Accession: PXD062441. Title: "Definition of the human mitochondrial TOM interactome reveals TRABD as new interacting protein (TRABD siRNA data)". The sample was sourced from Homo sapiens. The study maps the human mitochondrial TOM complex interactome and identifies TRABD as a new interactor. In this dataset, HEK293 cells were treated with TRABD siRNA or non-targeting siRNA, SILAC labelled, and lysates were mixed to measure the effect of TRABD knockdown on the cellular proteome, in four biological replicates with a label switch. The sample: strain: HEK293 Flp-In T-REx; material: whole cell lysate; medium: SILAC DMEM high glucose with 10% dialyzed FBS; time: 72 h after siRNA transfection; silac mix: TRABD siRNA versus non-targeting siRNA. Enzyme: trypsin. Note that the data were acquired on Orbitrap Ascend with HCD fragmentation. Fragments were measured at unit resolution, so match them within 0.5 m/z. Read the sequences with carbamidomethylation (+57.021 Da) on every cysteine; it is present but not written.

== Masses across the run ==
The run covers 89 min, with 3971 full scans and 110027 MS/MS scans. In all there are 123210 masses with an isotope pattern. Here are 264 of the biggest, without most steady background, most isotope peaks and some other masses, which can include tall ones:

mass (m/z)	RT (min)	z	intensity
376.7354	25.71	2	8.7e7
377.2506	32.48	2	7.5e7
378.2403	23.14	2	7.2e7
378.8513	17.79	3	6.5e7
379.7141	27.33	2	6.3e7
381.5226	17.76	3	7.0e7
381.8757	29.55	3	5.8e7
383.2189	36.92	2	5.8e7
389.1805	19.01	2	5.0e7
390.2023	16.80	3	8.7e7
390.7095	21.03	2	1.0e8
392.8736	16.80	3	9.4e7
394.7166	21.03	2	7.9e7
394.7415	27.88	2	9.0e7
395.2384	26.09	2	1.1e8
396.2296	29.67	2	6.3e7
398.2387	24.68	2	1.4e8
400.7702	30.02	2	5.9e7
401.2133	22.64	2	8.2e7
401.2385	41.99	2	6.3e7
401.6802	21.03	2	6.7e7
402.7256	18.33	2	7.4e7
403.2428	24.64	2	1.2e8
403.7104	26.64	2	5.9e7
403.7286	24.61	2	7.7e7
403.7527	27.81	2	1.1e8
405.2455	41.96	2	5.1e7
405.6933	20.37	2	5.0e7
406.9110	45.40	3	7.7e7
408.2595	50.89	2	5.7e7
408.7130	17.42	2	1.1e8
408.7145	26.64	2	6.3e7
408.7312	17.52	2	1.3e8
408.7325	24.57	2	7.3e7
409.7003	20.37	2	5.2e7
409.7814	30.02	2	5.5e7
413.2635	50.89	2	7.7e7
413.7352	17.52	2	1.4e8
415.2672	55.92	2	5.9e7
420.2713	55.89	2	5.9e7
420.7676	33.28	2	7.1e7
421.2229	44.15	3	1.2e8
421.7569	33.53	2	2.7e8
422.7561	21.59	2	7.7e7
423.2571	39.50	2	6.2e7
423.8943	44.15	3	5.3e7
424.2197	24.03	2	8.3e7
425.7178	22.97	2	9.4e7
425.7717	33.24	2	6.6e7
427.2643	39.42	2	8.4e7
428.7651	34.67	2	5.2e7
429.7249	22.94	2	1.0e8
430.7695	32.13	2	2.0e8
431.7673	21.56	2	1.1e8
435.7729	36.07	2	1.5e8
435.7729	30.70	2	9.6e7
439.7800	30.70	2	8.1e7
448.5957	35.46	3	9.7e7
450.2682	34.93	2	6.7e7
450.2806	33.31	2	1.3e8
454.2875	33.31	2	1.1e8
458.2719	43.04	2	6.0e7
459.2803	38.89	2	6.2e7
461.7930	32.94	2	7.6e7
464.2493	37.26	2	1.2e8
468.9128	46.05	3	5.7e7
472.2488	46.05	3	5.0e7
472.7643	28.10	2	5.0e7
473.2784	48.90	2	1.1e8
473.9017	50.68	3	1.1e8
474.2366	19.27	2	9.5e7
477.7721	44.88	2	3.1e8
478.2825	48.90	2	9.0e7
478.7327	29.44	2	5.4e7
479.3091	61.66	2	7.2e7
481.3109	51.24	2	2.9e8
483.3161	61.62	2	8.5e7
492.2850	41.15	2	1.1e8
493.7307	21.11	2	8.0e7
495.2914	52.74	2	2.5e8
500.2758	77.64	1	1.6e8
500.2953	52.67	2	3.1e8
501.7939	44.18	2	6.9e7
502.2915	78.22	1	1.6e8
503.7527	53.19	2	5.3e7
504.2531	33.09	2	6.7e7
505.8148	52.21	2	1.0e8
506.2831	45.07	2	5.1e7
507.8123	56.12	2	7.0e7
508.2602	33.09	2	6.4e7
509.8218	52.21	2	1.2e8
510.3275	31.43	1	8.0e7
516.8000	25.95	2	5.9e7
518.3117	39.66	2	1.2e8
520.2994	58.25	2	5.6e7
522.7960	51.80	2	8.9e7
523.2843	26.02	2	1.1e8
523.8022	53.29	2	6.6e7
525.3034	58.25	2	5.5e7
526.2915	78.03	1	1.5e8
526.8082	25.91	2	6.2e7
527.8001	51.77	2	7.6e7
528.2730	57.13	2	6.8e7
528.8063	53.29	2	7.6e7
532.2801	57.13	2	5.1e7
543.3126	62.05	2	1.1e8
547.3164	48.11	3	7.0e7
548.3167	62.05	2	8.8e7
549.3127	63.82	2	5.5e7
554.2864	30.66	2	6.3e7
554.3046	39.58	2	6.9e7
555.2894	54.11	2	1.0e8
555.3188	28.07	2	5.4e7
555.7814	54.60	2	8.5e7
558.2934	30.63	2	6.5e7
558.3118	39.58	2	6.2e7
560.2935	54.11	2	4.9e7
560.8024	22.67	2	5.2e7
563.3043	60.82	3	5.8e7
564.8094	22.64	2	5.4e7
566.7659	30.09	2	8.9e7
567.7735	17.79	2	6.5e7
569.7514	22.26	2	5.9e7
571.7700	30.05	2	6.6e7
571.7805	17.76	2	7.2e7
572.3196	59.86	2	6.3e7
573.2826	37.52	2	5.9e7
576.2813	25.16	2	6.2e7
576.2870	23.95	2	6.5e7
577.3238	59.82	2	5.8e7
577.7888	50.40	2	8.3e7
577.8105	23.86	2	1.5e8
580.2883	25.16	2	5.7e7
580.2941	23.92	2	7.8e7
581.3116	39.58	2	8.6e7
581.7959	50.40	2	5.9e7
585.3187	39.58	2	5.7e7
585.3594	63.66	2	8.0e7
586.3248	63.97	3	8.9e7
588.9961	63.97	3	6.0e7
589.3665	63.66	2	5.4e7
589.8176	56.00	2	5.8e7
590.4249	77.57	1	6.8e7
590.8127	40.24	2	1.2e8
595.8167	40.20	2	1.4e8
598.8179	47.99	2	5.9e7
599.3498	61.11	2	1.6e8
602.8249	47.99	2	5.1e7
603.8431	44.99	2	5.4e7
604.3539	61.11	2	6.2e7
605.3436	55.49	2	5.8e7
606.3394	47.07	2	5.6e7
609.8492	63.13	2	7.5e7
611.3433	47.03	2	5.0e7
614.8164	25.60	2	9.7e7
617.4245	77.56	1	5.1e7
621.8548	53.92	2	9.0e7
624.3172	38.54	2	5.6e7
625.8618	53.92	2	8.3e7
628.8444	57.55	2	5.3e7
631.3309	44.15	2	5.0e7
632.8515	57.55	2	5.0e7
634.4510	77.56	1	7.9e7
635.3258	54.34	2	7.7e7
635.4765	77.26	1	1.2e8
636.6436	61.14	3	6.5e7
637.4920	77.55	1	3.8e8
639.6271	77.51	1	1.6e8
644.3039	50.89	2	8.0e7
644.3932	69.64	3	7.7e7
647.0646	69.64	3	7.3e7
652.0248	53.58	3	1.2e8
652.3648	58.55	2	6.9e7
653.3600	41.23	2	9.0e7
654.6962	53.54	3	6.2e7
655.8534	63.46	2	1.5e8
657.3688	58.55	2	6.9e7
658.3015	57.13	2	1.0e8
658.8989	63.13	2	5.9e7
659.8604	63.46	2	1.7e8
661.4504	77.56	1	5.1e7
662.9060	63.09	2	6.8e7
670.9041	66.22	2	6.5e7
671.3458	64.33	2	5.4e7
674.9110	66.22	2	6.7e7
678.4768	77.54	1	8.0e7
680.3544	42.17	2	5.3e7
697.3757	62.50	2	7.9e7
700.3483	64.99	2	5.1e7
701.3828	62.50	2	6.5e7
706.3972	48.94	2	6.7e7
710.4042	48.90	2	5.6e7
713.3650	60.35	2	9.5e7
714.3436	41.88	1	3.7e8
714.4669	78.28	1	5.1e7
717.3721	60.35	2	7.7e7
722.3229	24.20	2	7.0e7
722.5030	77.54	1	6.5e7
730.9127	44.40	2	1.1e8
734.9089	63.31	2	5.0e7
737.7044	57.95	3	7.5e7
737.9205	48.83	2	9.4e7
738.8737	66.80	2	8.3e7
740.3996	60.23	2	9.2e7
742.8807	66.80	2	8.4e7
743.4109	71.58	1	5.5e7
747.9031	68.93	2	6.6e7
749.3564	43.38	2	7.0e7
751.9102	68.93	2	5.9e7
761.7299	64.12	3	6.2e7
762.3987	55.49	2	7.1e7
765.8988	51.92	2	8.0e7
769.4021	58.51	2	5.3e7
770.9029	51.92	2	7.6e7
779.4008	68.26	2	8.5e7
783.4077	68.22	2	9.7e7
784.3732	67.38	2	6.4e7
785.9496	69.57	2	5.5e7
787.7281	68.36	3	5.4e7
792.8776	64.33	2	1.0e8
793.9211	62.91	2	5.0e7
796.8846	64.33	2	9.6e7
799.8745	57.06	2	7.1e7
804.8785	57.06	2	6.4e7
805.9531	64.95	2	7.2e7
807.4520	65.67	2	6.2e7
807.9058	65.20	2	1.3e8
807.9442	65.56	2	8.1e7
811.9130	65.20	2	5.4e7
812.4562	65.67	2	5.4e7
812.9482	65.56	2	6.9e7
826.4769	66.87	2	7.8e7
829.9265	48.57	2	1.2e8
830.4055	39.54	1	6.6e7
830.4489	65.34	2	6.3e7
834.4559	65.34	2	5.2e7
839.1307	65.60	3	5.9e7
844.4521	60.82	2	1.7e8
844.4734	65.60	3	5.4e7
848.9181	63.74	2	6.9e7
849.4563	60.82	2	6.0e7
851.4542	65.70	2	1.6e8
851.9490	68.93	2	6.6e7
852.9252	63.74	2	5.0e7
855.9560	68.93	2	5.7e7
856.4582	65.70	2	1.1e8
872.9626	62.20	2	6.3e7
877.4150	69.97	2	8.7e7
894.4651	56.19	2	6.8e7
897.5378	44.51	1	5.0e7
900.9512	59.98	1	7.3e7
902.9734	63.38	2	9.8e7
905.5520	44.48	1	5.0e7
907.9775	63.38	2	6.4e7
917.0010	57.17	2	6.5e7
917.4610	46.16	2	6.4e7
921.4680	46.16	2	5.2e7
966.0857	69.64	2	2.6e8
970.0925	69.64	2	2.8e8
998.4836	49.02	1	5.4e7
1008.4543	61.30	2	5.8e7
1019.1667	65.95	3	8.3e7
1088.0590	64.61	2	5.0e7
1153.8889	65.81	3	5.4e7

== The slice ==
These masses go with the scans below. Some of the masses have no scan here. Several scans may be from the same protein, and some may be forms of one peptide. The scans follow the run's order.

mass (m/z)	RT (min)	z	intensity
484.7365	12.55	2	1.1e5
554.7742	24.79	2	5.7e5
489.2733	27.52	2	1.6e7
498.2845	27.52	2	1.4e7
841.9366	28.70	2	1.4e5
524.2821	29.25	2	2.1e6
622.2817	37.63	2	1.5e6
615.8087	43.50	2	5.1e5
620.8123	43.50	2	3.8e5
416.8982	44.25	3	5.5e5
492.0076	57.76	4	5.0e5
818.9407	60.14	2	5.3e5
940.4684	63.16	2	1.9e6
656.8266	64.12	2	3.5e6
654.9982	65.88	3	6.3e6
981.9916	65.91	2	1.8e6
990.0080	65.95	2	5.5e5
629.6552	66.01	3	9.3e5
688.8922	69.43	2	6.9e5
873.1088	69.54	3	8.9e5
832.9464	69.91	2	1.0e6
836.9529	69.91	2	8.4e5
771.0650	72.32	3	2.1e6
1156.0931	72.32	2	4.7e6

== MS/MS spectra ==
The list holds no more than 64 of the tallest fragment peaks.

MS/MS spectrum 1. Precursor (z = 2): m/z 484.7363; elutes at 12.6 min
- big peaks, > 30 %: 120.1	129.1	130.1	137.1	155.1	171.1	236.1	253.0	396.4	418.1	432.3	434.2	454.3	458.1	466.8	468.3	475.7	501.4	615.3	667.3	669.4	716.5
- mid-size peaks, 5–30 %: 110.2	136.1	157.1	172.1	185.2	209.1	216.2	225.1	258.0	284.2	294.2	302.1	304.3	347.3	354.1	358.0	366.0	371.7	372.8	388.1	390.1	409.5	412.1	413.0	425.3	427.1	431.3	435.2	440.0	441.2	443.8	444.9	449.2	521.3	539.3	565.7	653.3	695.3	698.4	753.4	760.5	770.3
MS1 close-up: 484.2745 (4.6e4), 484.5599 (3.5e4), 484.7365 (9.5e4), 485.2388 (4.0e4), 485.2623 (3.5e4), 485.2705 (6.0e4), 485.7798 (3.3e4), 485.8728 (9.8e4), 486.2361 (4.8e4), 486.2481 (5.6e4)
Matched peaks:
- 110.2: imm(H)
- 120.1: imm(F)
- 137.1: y1-H2O
- 155.1: y1
- 225.1: a2
- 253.0: b2
- 284.2: y2-H2O
- 302.1: y2
- 354.1: b3
- 468.3: b4
- 475.7: precursor-H2O²⁺
- 501.4: y4
- 521.3: b5-H2O
- 539.3: b5
- 615.3: y5
- 667.3: b6
- 698.4: y6-H2O
- 716.5: y6
Ranked matches:
1. DHTNAQFK[+8.0142] | almost certain
Protein: NADH dehydrogenase [ubiquinone] iron-sulfur protein 3, mitochondrial (NDUFS3, O75489)

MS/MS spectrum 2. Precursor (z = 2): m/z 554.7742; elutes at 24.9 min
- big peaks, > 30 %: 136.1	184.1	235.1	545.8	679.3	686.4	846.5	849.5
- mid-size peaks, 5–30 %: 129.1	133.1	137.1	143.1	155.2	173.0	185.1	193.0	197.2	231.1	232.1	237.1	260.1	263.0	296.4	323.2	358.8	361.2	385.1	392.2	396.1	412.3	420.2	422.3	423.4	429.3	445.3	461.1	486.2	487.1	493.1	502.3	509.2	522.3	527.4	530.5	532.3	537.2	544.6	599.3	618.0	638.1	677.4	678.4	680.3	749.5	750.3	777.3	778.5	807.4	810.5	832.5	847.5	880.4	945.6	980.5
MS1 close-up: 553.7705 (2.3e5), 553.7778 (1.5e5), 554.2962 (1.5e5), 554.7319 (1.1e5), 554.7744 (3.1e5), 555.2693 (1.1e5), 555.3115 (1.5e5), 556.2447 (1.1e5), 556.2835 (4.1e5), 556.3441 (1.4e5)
Matched peaks:
- 155.2: y1
- 235.1: a2
- 263.0: b2
- 385.1: y3
- 486.2: y4
- 545.8: precursor-H2O²⁺
- 599.3: y5
- 686.4: y6
- 807.4: b7-H2O
- 846.5: y7
- 847.5: y7+i
- 945.6: y8
Ranked matches:
1. YVCSLTTEK[+8.0142] | almost certain
Protein: Schlafen family member 11 (SLFN11, Q7Z7L1)

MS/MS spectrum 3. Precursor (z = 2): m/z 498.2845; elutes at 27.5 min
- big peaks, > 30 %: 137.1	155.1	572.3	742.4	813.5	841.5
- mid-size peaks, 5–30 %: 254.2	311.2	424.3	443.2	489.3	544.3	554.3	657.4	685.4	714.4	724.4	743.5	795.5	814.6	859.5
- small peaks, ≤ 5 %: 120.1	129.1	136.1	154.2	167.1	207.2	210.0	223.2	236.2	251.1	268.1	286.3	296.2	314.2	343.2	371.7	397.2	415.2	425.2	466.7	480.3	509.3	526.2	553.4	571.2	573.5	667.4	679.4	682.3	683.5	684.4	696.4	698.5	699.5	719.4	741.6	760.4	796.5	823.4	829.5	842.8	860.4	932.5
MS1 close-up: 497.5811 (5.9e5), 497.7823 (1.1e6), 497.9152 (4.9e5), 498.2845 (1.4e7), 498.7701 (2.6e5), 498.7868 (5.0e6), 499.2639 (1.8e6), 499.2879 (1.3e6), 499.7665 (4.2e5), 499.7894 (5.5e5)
Matched peaks:
- 137.1: y1-H2O
- 155.1: y1
- 236.2: y2-H2O
- 254.2: y2
- 311.2: y3
- 424.3: y4
- 443.2: b3
- 489.3: precursor-H2O²⁺
- 544.3: a4
- 553.4: y5
- 554.3: b4-H2O
- 572.3: b4
- 657.4: a5
- 667.4: b5-H2O
- 685.4: b5
- 714.4: a6
- 724.4: b6-H2O
- 742.4: b6
- 743.5: b6+i
- 813.5: a7
- 823.4: b7-H2O
- 829.5: y7
- 841.5: b7
Ranked matches:
1. R[+10.0083]FEELGVK[+8.0142] | almost certain
Protein: Lactoylglutathione lyase (GLO1, Q04760)

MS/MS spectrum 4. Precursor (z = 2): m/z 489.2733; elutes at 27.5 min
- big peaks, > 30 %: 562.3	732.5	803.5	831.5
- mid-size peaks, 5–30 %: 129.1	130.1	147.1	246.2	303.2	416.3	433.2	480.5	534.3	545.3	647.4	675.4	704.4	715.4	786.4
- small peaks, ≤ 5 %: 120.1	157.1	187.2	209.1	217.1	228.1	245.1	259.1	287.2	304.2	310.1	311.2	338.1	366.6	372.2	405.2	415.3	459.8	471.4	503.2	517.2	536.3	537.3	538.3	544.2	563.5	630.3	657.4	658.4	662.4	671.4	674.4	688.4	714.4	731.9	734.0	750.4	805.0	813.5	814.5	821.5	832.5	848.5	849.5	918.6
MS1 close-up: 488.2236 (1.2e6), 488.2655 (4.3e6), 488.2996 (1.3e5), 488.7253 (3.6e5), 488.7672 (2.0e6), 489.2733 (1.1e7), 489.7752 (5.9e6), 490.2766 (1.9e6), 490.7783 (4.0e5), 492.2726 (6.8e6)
Matched peaks:
- 129.1: a1 or y1-H2O
- 130.1: y1-NH3
- 147.1: y1
- 246.2: y2
- 303.2: y3
- 304.2: b2
- 405.2: a3
- 416.3: y4
- 433.2: b3
- 480.5: precursor-H2O²⁺
- 534.3: a4
- 562.3: b4
- 647.4: a5
- 675.4: b5
- 704.4: a6
- 715.4: b6-NH3
- 732.5: b6
- 814.5: b7-NH3
- 821.5: y7
- 831.5: b7
- 832.5: b7+i
Ranked matches:
1. RFEELGVK | almost certain
Protein: Lactoylglutathione lyase (GLO1, Q04760)

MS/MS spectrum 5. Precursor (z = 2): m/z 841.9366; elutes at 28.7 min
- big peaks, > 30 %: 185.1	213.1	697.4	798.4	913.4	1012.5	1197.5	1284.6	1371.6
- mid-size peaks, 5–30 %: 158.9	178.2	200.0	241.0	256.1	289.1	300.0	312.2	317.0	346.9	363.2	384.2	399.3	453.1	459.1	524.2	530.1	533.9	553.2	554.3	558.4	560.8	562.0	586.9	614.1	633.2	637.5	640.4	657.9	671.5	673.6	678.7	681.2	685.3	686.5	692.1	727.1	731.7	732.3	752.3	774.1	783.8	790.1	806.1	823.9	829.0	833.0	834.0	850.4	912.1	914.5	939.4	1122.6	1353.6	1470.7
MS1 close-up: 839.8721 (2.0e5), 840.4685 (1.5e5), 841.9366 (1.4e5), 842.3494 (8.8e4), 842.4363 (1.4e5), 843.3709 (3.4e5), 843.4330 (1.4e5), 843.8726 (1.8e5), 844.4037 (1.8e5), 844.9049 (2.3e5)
Matched peaks:
- 185.1: y1 or a2
- 213.1: b2
- 256.1: y2
- 312.2: b3
- 384.2: y3
- 399.3: b4
- 640.4: y5
- 671.5: b7
- 697.4: y6
- 752.3: b8-H2O
- 798.4: y7
- 833.0: precursor-H2O²⁺
- 913.4: y8
- 914.5: y8+i
- 1012.5: y9
- 1122.6: y10-H2O
- 1197.5: y11
- 1284.6: y12
- 1353.6: y13-H2O
- 1371.6: y13
- 1470.7: y14
Ranked matches:
1. VLVSSGQVDTGQQQAR[+10.0083] | almost certain
Protein: WD repeat-containing protein 62 (WDR62, O43379)

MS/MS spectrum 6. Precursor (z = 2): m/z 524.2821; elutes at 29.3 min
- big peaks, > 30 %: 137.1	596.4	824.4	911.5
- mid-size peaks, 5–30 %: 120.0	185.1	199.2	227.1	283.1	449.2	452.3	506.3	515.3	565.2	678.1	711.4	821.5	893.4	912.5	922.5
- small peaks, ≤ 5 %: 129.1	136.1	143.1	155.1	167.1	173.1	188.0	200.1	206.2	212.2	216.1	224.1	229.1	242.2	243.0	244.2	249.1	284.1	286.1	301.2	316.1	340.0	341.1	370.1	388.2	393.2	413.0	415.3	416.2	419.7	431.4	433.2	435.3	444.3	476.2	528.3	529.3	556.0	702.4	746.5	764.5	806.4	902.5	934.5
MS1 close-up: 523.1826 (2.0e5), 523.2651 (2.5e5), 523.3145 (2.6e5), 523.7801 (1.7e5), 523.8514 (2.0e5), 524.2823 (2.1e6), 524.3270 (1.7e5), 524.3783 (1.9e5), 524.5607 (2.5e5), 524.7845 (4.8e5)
Matched peaks:
- 120.0: imm(F)
- 136.1: imm(Y)
- 185.1: y1
- 206.2: b2-H2O
- 224.1: b2
- 227.1: b4²⁺
- 286.1: y2
- 435.3: b4-NH3
- 449.2: y3
- 452.3: b4
- 515.3: precursor-H2O²⁺
- 596.4: y4
- 711.4: y5
- 806.4: y6-H2O
- 824.4: y6
- 893.4: y7-H2O
- 911.5: y7
- 912.5: y7+i
Ranked matches:
1. K[+8.0142]SLDFYTR[+10.0083] | almost certain
Protein: Lactoylglutathione lyase (GLO1, Q04760)

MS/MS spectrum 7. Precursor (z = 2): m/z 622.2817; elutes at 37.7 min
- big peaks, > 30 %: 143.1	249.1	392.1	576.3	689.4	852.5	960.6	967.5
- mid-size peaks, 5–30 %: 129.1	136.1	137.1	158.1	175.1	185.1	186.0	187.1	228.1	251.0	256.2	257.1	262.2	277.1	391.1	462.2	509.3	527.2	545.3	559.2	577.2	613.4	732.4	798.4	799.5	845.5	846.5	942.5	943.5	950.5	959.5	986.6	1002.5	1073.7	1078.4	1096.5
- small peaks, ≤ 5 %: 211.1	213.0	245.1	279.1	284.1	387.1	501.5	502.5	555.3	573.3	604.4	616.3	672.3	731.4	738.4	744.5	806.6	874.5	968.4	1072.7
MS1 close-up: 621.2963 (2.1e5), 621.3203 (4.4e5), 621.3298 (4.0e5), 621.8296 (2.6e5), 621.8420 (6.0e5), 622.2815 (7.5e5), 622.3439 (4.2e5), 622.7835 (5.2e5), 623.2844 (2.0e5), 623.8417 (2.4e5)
Matched peaks:
- 136.1: imm(Y)
- 158.1: y1-NH3
- 175.1: y1
- 245.1: y2-NH3
- 249.1: a2
- 262.2: y2
- 277.1: b2
- 391.1: y3
- 392.1: b3
- 462.2: y4
- 527.2: a4
- 555.3: b4
- 559.2: y5-NH3
- 576.3: y5
- 577.2: y5+i
- 613.4: precursor-H2O²⁺
- 672.3: y6-NH3
- 689.4: y6
- 852.5: y7
- 950.5: y8-NH3
- 967.5: y8
- 968.4: y8+i
- 1078.4: y9-H2O
- 1096.5: y9
Ranked matches:
1. FEDYLNAESR | almost certain
Protein: Septin-7 (SEPTIN7, Q16181)

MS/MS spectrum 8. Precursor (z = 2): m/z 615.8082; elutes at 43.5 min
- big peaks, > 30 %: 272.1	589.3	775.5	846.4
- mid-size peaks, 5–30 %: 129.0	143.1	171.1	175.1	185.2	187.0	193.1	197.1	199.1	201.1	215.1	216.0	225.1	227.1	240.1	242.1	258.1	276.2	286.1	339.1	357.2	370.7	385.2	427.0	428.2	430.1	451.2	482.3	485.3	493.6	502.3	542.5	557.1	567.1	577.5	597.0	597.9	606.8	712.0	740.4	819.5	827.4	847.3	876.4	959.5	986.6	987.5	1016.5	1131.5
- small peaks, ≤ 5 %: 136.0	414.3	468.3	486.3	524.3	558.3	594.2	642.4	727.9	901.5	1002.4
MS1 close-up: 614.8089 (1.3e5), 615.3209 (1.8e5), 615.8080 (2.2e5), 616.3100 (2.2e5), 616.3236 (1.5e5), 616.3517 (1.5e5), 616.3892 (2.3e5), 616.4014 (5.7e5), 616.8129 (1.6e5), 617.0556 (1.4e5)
Matched peaks:
- 175.1: y1
- 187.0: a2
- 197.1: b2-H2O
- 215.1: b2
- 258.1: y2-H2O
- 272.1: b3
- 276.2: y2
- 357.2: a4
- 385.2: b4
- 502.3: y4
- 589.3: y5
- 606.8: precursor-H2O²⁺
- 642.4: b6
- 775.5: y6
- 846.4: y7
- 847.3: y7+i
- 959.5: y8
- 1016.5: y9
- 1131.5: y10
Ranked matches:
1. VDGIAWSPETR | almost certain
Protein: Nucleoporin Nup37 (NUP37, Q8NFH4)

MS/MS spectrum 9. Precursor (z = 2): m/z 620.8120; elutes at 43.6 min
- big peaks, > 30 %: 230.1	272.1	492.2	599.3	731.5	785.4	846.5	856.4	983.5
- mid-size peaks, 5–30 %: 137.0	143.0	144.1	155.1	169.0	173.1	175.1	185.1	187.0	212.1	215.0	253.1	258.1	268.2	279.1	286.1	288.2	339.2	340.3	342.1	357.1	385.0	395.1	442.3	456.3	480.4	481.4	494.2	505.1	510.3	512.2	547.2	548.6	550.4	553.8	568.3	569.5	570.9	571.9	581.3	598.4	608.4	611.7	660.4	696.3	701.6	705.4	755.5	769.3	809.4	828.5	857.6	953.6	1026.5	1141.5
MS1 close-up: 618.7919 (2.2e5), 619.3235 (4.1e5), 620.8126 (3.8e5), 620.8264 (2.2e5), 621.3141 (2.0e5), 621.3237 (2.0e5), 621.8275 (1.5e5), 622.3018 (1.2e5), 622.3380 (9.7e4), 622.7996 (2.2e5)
Compared with scan 8, this peptide measures about 10.01 Da heavier. Recurring here: that scan's b2, b3 and b4. Shifted by that mass: scan 8's y1 to 185.1, y2 to 286.1, y4 to 512.2, y5 to 599.3, y6 to 785.4.
Matched peaks:
- 185.1: y1
- 187.0: a2
- 215.0: b2
- 268.2: y2-H2O
- 272.1: b3
- 286.1: y2
- 357.1: a4
- 385.0: b4
- 456.3: b5
- 494.2: y4-H2O
- 512.2: y4
- 581.3: y5-H2O
- 599.3: y5
- 611.7: precursor-H2O²⁺
- 785.4: y6
- 856.4: y7
- 857.6: y7+i
- 1026.5: y9
- 1141.5: y10
Ranked matches:
1. VDGIAWSPETR[+10.0083] | almost certain
Protein: Nucleoporin Nup37 (NUP37, Q8NFH4)

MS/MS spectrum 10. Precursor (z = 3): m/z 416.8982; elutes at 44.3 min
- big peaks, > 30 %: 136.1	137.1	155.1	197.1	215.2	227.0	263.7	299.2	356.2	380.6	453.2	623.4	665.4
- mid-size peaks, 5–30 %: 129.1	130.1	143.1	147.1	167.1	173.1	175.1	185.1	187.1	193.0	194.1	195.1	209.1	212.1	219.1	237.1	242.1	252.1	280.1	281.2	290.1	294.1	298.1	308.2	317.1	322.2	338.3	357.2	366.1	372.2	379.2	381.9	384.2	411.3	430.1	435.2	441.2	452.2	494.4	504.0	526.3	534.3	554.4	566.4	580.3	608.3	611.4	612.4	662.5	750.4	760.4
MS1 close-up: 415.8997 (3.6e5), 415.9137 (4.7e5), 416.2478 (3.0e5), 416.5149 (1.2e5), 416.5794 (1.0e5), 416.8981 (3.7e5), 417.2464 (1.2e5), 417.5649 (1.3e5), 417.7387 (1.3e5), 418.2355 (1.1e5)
Matched peaks:
- 137.1: y1-H2O
- 155.1: y1
- 195.1: y2-NH3
- 212.1: y2
- 215.2: a2
- 299.2: y3
- 356.2: y4
- 357.2: y4+i
- 380.6: y8²⁺
- 430.1: y9²⁺
- 435.2: y5-H2O
- 453.2: y5
- 504.0: y10²⁺
- 566.4: y6
- 608.3: b5-H2O
- 623.4: y7
- 665.4: b6-H2O
- 760.4: y8
Ranked matches:
1. ELFVHGLPGSGK[+8.0142] | almost certain
Protein: Schlafen family member 11 (SLFN11, Q7Z7L1) (or a close relative)

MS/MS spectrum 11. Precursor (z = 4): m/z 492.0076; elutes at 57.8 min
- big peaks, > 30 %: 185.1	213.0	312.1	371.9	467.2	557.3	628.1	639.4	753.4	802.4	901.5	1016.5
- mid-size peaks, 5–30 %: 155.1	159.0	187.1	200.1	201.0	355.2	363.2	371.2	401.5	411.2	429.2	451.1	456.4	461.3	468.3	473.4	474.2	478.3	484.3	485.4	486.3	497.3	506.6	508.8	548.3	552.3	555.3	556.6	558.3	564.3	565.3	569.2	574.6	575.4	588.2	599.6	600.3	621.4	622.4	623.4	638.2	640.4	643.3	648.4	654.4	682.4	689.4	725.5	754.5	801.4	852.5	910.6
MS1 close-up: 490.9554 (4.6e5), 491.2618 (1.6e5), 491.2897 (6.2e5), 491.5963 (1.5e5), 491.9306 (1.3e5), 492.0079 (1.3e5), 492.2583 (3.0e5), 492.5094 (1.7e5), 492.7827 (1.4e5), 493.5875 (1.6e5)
Matched peaks:
- 185.1: y1
- 187.1: b2-H2O
- 200.1: b4²⁺
- 371.9: y9³⁺
- 484.3: a5
- 508.8: y8²⁺
- 552.3: y4
- 557.3: y9²⁺
- 621.4: y5-H2O
- 639.4: y5
- 654.4: a7
- 682.4: b7
- 753.4: b8
- 754.5: b8+i
- 802.4: y6
- 852.5: b9 or y15²⁺
- 901.5: y7
- 1016.5: y8
Ranked matches:
1. GFGHIGIAVPDVYSACK[+8.0142]R[+10.0083] | almost certain
Protein: Lactoylglutathione lyase (GLO1, Q04760)

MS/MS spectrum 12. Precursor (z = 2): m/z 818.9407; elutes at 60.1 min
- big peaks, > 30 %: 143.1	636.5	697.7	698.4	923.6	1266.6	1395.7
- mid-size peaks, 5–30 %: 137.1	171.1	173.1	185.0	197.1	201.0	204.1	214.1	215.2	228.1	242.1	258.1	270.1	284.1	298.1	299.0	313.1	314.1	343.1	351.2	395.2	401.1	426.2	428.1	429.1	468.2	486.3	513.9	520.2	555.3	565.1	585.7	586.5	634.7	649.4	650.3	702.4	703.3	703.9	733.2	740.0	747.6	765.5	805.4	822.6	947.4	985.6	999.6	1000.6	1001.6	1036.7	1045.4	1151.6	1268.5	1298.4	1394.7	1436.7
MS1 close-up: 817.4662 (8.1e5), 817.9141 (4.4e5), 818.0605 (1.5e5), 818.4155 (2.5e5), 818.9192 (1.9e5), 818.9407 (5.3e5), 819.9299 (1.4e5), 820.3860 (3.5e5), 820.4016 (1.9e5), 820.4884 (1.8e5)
Matched peaks:
- 173.1: a2
- 185.0: y1
- 201.0: b2
- 258.1: b3
- 313.1: y2
- 343.1: a4
- 426.2: y3
- 468.2: b5-H2O
- 486.3: b5
- 636.5: y5
- 765.5: y6
- 805.4: y7-NH3
- 822.6: y7
- 923.6: y8
- 1001.6: b10
- 1036.7: y9
- 1151.6: y10
- 1266.6: y11
- 1436.7: y13
Ranked matches:
1. TVGIDDLTGEPLIQR[+10.0083] | almost certain
Protein: GTP:AMP phosphotransferase AK3, mitochondrial (AK3, Q9UIJ7)

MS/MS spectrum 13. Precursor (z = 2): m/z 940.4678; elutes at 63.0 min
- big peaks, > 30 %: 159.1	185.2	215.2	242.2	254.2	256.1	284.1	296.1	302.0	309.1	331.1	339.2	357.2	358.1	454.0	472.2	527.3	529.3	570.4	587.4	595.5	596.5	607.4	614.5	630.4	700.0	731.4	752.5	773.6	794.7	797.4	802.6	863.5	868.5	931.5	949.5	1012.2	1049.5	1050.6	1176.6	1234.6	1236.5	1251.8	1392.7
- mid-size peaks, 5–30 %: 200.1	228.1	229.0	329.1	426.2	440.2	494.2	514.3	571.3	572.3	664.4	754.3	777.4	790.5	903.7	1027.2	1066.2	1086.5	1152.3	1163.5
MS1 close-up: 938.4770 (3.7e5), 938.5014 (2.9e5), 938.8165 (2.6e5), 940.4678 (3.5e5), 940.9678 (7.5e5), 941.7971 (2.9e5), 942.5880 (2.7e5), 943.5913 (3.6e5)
Matched peaks:
- 309.1: y3
- 357.2: b3-H2O
- 472.2: y4
- 529.3: y5
- 630.4: y6
- 731.4: y7
- 790.5: a7
- 802.6: y8
- 949.5: y9
- 1176.6: y11
- 1392.7: y13
Ranked matches:
1. WSTISENLFATTGYPGK[+8.0142] | almost certain
Protein: Nucleoporin Nup37 (NUP37, Q8NFH4)

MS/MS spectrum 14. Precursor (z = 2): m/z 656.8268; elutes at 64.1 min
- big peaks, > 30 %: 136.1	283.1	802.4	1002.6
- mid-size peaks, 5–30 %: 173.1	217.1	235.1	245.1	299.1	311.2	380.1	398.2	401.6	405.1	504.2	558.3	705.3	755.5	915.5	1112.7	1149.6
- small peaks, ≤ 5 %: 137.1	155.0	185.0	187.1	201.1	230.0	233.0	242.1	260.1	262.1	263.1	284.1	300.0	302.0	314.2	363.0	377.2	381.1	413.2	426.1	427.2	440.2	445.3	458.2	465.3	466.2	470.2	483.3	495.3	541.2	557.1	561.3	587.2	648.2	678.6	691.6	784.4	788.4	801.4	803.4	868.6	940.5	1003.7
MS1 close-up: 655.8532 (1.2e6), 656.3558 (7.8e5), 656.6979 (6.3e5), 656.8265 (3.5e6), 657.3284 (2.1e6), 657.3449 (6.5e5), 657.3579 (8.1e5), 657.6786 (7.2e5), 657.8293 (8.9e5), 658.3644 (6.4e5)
Matched peaks:
- 155.0: y1
- 242.1: y2
- 283.1: a2
- 299.1: y3
- 311.2: b2
- 380.1: b3-H2O
- 381.1: b3-H2O+i
- 398.2: b3 or y4
- 483.3: a4
- 541.2: y5-NH3
- 558.3: y5
- 705.3: y6
- 755.5: b6
- 784.4: y7-H2O
- 802.4: y7
- 803.4: y7+i
- 915.5: y8
- 1002.6: y9
- 1003.7: y9+i
- 1149.6: y10
Ranked matches:
1. YFSLPFCVGSK[+8.0142] | almost certain
Protein: Transmembrane 9 superfamily member 3 (TM9SF3, Q9HD45)

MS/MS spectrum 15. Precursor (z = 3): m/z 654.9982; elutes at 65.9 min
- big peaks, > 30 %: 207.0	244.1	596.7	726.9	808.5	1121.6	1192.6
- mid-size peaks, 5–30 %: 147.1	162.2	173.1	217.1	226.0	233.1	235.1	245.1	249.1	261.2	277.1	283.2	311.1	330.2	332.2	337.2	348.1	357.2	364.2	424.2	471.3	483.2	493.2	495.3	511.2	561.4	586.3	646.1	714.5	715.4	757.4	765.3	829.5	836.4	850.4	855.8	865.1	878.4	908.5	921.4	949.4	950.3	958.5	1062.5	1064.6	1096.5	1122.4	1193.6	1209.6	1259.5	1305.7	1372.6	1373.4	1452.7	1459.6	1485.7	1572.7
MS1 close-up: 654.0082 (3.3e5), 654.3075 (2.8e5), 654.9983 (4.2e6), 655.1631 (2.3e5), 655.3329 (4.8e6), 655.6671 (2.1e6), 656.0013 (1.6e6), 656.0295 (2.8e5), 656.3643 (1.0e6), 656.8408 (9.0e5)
Matched peaks:
- 147.1: y1
- 207.0: a2
- 217.1: b2-H2O
- 235.1: b2
- 244.1: y2
- 330.2: b3-H2O
- 348.1: b3
- 357.2: y3
- 483.2: a4
- 493.2: b4-H2O
- 511.2: b4
- 561.4: y9²⁺
- 586.3: y5
- 596.7: y10²⁺
- 714.5: y6
- 715.4: y6+i
- 726.9: y12²⁺
- 808.5: y13²⁺
- 829.5: y7
- 865.1: y14²⁺
- 908.5: y15²⁺
- 958.5: y8
- 1121.6: y9
- 1122.4: y9+i
- 1192.6: y10
- 1193.6: y10+i
- 1305.7: y11
- 1452.7: y12
Ranked matches:
1. FSLYFLAYEDKNDIPK | almost certain
Protein: Lactoylglutathione lyase (GLO1, Q04760)

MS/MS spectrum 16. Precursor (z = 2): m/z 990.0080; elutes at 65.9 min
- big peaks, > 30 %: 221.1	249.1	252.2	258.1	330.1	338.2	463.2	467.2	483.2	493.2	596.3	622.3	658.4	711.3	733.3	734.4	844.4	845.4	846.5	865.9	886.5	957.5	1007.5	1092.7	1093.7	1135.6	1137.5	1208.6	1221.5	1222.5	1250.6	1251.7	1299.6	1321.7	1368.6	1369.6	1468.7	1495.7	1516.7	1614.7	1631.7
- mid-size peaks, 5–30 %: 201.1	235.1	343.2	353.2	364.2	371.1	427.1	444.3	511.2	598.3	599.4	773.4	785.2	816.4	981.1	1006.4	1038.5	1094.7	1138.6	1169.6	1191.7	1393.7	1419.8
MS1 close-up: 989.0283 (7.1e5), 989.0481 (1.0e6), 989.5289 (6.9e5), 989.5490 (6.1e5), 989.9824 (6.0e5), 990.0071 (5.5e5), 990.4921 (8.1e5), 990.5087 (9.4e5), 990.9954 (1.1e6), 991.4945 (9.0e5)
Against scan 15, this peptide measures about 16.03 Da heavier. The peaks in common include scan 15's b2 and b4. Shifted by that mass, divided by the ion's charge: that scan's y9 to 1137.5, y10 to 1208.6, y11 to 1321.7, y12 to 1468.7, y13²⁺ to 816.4.
Matched peaks:
- 235.1: b2
- 252.2: y2
- 330.1: b3-H2O
- 493.2: b4-H2O
- 511.2: b4
- 658.4: b5
- 816.4: y13²⁺
- 981.1: precursor-H2O²⁺
- 1137.5: y9
- 1138.6: y9+i
- 1191.7: y10-NH3
- 1208.6: y10
- 1321.7: y11
- 1468.7: y12
- 1614.7: b13
- 1631.7: y13
Ranked matches:
1. FSLYFLAYEDK[+8.0142]NDIPK[+8.0142] | almost certain
Protein: Lactoylglutathione lyase (GLO1, Q04760)

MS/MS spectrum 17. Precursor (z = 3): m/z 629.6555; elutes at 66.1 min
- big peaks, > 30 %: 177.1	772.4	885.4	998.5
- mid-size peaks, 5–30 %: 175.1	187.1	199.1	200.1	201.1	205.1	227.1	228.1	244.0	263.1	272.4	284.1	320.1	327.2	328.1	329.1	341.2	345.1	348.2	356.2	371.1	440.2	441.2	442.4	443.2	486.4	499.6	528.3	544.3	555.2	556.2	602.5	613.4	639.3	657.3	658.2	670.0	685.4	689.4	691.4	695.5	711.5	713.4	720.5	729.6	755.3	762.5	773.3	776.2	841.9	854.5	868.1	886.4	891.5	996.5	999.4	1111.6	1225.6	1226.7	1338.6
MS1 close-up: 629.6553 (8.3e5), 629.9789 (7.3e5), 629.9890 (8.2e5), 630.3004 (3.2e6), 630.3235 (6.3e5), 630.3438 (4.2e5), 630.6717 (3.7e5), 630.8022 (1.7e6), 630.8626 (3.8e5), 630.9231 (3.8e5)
Matched peaks:
- 200.1: b3²⁺
- 284.1: b2
- 348.2: y2
- 371.1: a3
- 544.3: y4
- 685.4: a6
- 691.4: y5
- 695.5: b6-H2O
- 713.4: b6
- 762.5: y6
- 891.5: y7
- 996.5: b8
Ranked matches:
1. K[+8.0142]FDLNSPWEAFPVYR[+10.0083] | more likely than not
Protein: NADH dehydrogenase [ubiquinone] iron-sulfur protein 3, mitochondrial (NDUFS3, O75489), if the peptide is right

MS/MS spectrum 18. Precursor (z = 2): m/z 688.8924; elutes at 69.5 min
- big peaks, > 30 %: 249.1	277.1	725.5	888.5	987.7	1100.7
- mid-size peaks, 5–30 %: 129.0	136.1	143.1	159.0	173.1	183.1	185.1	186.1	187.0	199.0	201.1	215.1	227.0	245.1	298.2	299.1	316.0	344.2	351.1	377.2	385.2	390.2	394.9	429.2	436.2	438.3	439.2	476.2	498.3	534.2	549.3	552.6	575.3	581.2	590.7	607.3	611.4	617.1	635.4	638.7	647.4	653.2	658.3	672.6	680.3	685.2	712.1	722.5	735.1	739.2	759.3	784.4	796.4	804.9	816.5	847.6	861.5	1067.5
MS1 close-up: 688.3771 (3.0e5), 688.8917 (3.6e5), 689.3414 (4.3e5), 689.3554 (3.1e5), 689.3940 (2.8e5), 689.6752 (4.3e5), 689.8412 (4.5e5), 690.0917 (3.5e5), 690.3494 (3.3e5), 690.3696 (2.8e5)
Matched peaks:
- 136.1: imm(Y)
- 185.1: y1
- 249.1: a2
- 277.1: b2
- 298.2: y2
- 385.2: y3
- 390.2: b3
- 498.3: y4
- 611.4: y5
- 725.5: y6
- 861.5: b7-H2O
- 888.5: y7
- 987.7: y8
- 1100.7: y9
Ranked matches:
1. FEIVYNLLSLR[+10.0083] | almost certain
Protein: NADH dehydrogenase [ubiquinone] iron-sulfur protein 3, mitochondrial (NDUFS3, O75489)

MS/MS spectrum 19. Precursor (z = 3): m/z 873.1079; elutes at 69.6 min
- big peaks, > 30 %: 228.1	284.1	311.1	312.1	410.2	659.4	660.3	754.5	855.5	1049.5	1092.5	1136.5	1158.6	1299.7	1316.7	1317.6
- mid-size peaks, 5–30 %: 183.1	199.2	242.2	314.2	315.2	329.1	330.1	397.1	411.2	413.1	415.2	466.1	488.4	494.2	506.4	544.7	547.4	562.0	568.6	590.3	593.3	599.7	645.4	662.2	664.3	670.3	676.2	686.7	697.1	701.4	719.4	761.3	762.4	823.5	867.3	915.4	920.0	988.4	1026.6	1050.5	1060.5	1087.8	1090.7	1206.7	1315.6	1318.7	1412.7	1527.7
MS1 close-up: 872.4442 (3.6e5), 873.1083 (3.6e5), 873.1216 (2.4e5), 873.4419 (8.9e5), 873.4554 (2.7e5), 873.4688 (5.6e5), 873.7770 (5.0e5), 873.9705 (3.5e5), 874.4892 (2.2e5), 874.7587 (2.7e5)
Matched peaks:
- 415.2: b4
- 506.4: y4
- 660.3: y6
- 697.1: y18³⁺
- 823.5: y7
- 867.3: precursor-H2O³⁺
- 1049.5: y9
- 1050.5: y9+i
- 1090.7: b10
- 1136.5: y10
- 1158.6: y20²⁺
- 1299.7: y11
- 1412.7: y12
- 1527.7: y13
Ranked matches:
1. STLINSLFLTDLYSPEYPGPSHR[+10.0083] | highly likely
Protein: Septin-7 (SEPTIN7, Q16181)

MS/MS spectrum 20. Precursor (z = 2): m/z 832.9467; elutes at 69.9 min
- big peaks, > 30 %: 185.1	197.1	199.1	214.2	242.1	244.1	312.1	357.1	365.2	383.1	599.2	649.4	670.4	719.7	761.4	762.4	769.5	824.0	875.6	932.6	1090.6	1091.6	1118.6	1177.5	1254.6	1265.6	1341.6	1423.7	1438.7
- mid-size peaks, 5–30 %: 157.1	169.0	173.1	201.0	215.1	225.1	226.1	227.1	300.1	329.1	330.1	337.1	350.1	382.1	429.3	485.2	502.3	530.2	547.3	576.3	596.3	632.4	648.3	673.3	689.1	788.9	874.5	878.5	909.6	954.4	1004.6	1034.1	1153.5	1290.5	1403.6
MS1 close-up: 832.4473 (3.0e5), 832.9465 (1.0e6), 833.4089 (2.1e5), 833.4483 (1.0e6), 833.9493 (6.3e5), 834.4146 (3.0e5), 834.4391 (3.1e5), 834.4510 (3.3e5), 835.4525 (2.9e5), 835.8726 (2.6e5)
Matched peaks:
- 214.2: a2
- 225.1: b2-NH3
- 226.1: y2-H2O
- 242.1: b2
- 244.1: y2
- 312.1: b3-NH3
- 329.1: b3
- 357.1: y3
- 382.1: b4-H2O
- 383.1: b4-NH3
- 530.2: b5-NH3
- 547.3: b5
- 576.3: a6
- 599.2: y5
- 670.4: y6
- 769.5: y7
- 824.0: precursor-H2O²⁺
- 932.6: y8
- 1118.6: y10
- 1265.6: y11
- 1290.5: b12-H2O
- 1403.6: b13-H2O
- 1423.7: y13
Ranked matches:
1. QLSAFGEYVAEILPK | almost certain
Protein: NADH dehydrogenase [ubiquinone] iron-sulfur protein 3, mitochondrial (NDUFS3, O75489)

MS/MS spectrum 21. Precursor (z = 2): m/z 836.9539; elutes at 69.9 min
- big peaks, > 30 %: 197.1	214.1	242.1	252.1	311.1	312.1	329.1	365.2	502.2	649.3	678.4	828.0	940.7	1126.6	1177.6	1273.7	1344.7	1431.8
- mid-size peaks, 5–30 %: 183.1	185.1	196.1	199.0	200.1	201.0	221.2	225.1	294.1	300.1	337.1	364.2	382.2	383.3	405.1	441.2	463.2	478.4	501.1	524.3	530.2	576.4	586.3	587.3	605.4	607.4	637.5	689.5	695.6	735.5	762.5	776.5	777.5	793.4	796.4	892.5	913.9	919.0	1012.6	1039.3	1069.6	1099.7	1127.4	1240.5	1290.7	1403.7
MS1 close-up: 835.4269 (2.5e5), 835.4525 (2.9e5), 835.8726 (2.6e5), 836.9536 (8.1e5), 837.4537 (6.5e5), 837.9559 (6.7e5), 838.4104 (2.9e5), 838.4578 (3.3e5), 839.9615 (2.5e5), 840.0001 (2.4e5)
Relative to scan 20, the neutral mass is about 8.01 Da heavier. Shared peaks include scan 20's b2 and b3. Shifted by that mass: scan 20's y2 to 252.1, y3 to 365.2, y5 to 607.4, y6 to 678.4, y7 to 777.5.
Matched peaks:
- 214.1: a2
- 225.1: b2-NH3
- 242.1: b2
- 252.1: y2
- 311.1: b3-H2O
- 312.1: b3-NH3
- 329.1: b3
- 365.2: y3
- 382.2: b4-H2O
- 478.4: y4
- 530.2: b5-NH3
- 576.4: a6
- 586.3: b6-H2O
- 607.4: y5
- 637.5: y11²⁺
- 678.4: y6
- 777.5: y7
- 828.0: precursor-H2O²⁺
- 940.7: y8
- 1069.6: y9
- 1126.6: y10
- 1177.6: b11-H2O
- 1273.7: y11
- 1290.7: b12-H2O
- 1344.7: y12
- 1403.7: b13-H2O
- 1431.8: y13
Ranked matches:
1. QLSAFGEYVAEILPK[+8.0142] | almost certain
Protein: NADH dehydrogenase [ubiquinone] iron-sulfur protein 3, mitochondrial (NDUFS3, O75489)

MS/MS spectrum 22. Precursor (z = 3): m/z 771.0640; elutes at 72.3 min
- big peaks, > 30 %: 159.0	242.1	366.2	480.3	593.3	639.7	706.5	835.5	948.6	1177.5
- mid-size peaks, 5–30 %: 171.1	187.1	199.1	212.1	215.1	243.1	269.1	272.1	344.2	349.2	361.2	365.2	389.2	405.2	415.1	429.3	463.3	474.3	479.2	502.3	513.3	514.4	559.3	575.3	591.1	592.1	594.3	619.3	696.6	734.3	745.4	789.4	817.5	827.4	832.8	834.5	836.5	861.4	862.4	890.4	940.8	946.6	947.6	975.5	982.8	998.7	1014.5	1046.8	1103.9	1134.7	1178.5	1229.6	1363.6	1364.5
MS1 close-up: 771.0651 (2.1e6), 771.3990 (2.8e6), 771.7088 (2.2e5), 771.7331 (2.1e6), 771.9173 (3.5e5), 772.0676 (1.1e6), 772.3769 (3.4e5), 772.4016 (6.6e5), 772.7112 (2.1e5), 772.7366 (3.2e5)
Matched peaks:
- 159.0: imm(W)
- 171.1: b2
- 242.1: b3
- 269.1: y2
- 349.2: y3-NH3
- 361.2: a4
- 366.2: y3
- 389.2: b4
- 474.3: a5
- 480.3: y4
- 502.3: b5
- 593.3: y5
- 594.3: y5+i
- 706.5: y6
- 745.4: b7
- 835.5: y7
- 836.5: y7+i
- 948.6: y8
- 1014.5: b10
- 1134.7: y9
- 1177.5: b11
- 1178.5: b11+i
- 1363.6: b12
- 1364.5: b12+i
Ranked matches:
1. GLAFIQDPDGYWIEILNPNK[+8.0142] | almost certain
Protein: Lactoylglutathione lyase (GLO1, Q04760)

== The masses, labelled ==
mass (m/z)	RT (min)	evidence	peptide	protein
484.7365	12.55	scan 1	DHTNAQFK[+8.0142]	NDUFS3
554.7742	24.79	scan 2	YVCSLTTEK[+8.0142]	SLFN11
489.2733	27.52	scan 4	RFEELGVK	GLO1
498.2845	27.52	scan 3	R[+10.0083]FEELGVK[+8.0142]	GLO1
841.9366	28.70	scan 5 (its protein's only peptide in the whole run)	VLVSSGQVDTGQQQAR[+10.0083]	WDR62 (rests on one peptide)
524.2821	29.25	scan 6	K[+8.0142]SLDFYTR[+10.0083]	GLO1
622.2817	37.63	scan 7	FEDYLNAESR	SEPTIN7
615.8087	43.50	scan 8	VDGIAWSPETR	NUP37
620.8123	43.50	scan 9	VDGIAWSPETR[+10.0083]	NUP37
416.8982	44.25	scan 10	ELFVHGLPGSGK[+8.0142]	SLFN11 (or a close relative)
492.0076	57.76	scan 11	GFGHIGIAVPDVYSACK[+8.0142]R[+10.0083]	GLO1
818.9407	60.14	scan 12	TVGIDDLTGEPLIQR[+10.0083]	AK3
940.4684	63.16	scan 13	WSTISENLFATTGYPGK[+8.0142]	NUP37
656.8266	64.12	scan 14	YFSLPFCVGSK[+8.0142]	TM9SF3
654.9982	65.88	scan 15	FSLYFLAYEDKNDIPK	GLO1
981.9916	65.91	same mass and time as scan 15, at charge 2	FSLYFLAYEDKNDIPK	GLO1
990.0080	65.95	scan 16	FSLYFLAYEDK[+8.0142]NDIPK[+8.0142]	GLO1
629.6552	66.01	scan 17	K[+8.0142]FDLNSPWEAFPVYR[+10.0083] (uncertain)	NDUFS3, if the peptide is right
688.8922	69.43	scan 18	FEIVYNLLSLR[+10.0083]	NDUFS3
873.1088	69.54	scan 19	STLINSLFLTDLYSPEYPGPSHR[+10.0083]	SEPTIN7
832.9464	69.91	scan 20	QLSAFGEYVAEILPK	NDUFS3
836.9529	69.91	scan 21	QLSAFGEYVAEILPK[+8.0142]	NDUFS3
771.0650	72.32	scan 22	GLAFIQDPDGYWIEILNPNK[+8.0142]	GLO1
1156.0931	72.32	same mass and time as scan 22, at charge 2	GLAFIQDPDGYWIEILNPNK[+8.0142]	GLO1

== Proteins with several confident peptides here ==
- Scans 1, 18, 20 and 21: 3 peptides of NADH dehydrogenase [ubiquinone] iron-sulfur protein 3, mitochondrial (NDUFS3, O75489). These scans cover residues 57-71, 102-109 and 126-136 of its 264 residues. Scan 17 may belong here too.
- Scans 2 and 10: 2 peptides of Schlafen family member 11 (SLFN11, Q7Z7L1). These scans cover residues 338-346 and 594-605 of its 901 residues. 1 of the peptides could also come from a close relative.
- Scans 3, 4, 6, 11, 15, 16 and 22: 5 peptides of Lactoylglutathione lyase (GLO1, Q04760). These scans cover residues 44-51, 68-83, 124-148 and 160-179 of its 184 residues.
- Scans 7 and 19: 2 peptides of Septin-7 (SEPTIN7, Q16181). These scans cover residues 64-86 and 138-147 of its 437 residues.
- Scans 8, 9 and 13: 2 peptides of Nucleoporin Nup37 (NUP37, Q8NFH4). These scans cover residues 75-85 and 259-275 of its 326 residues.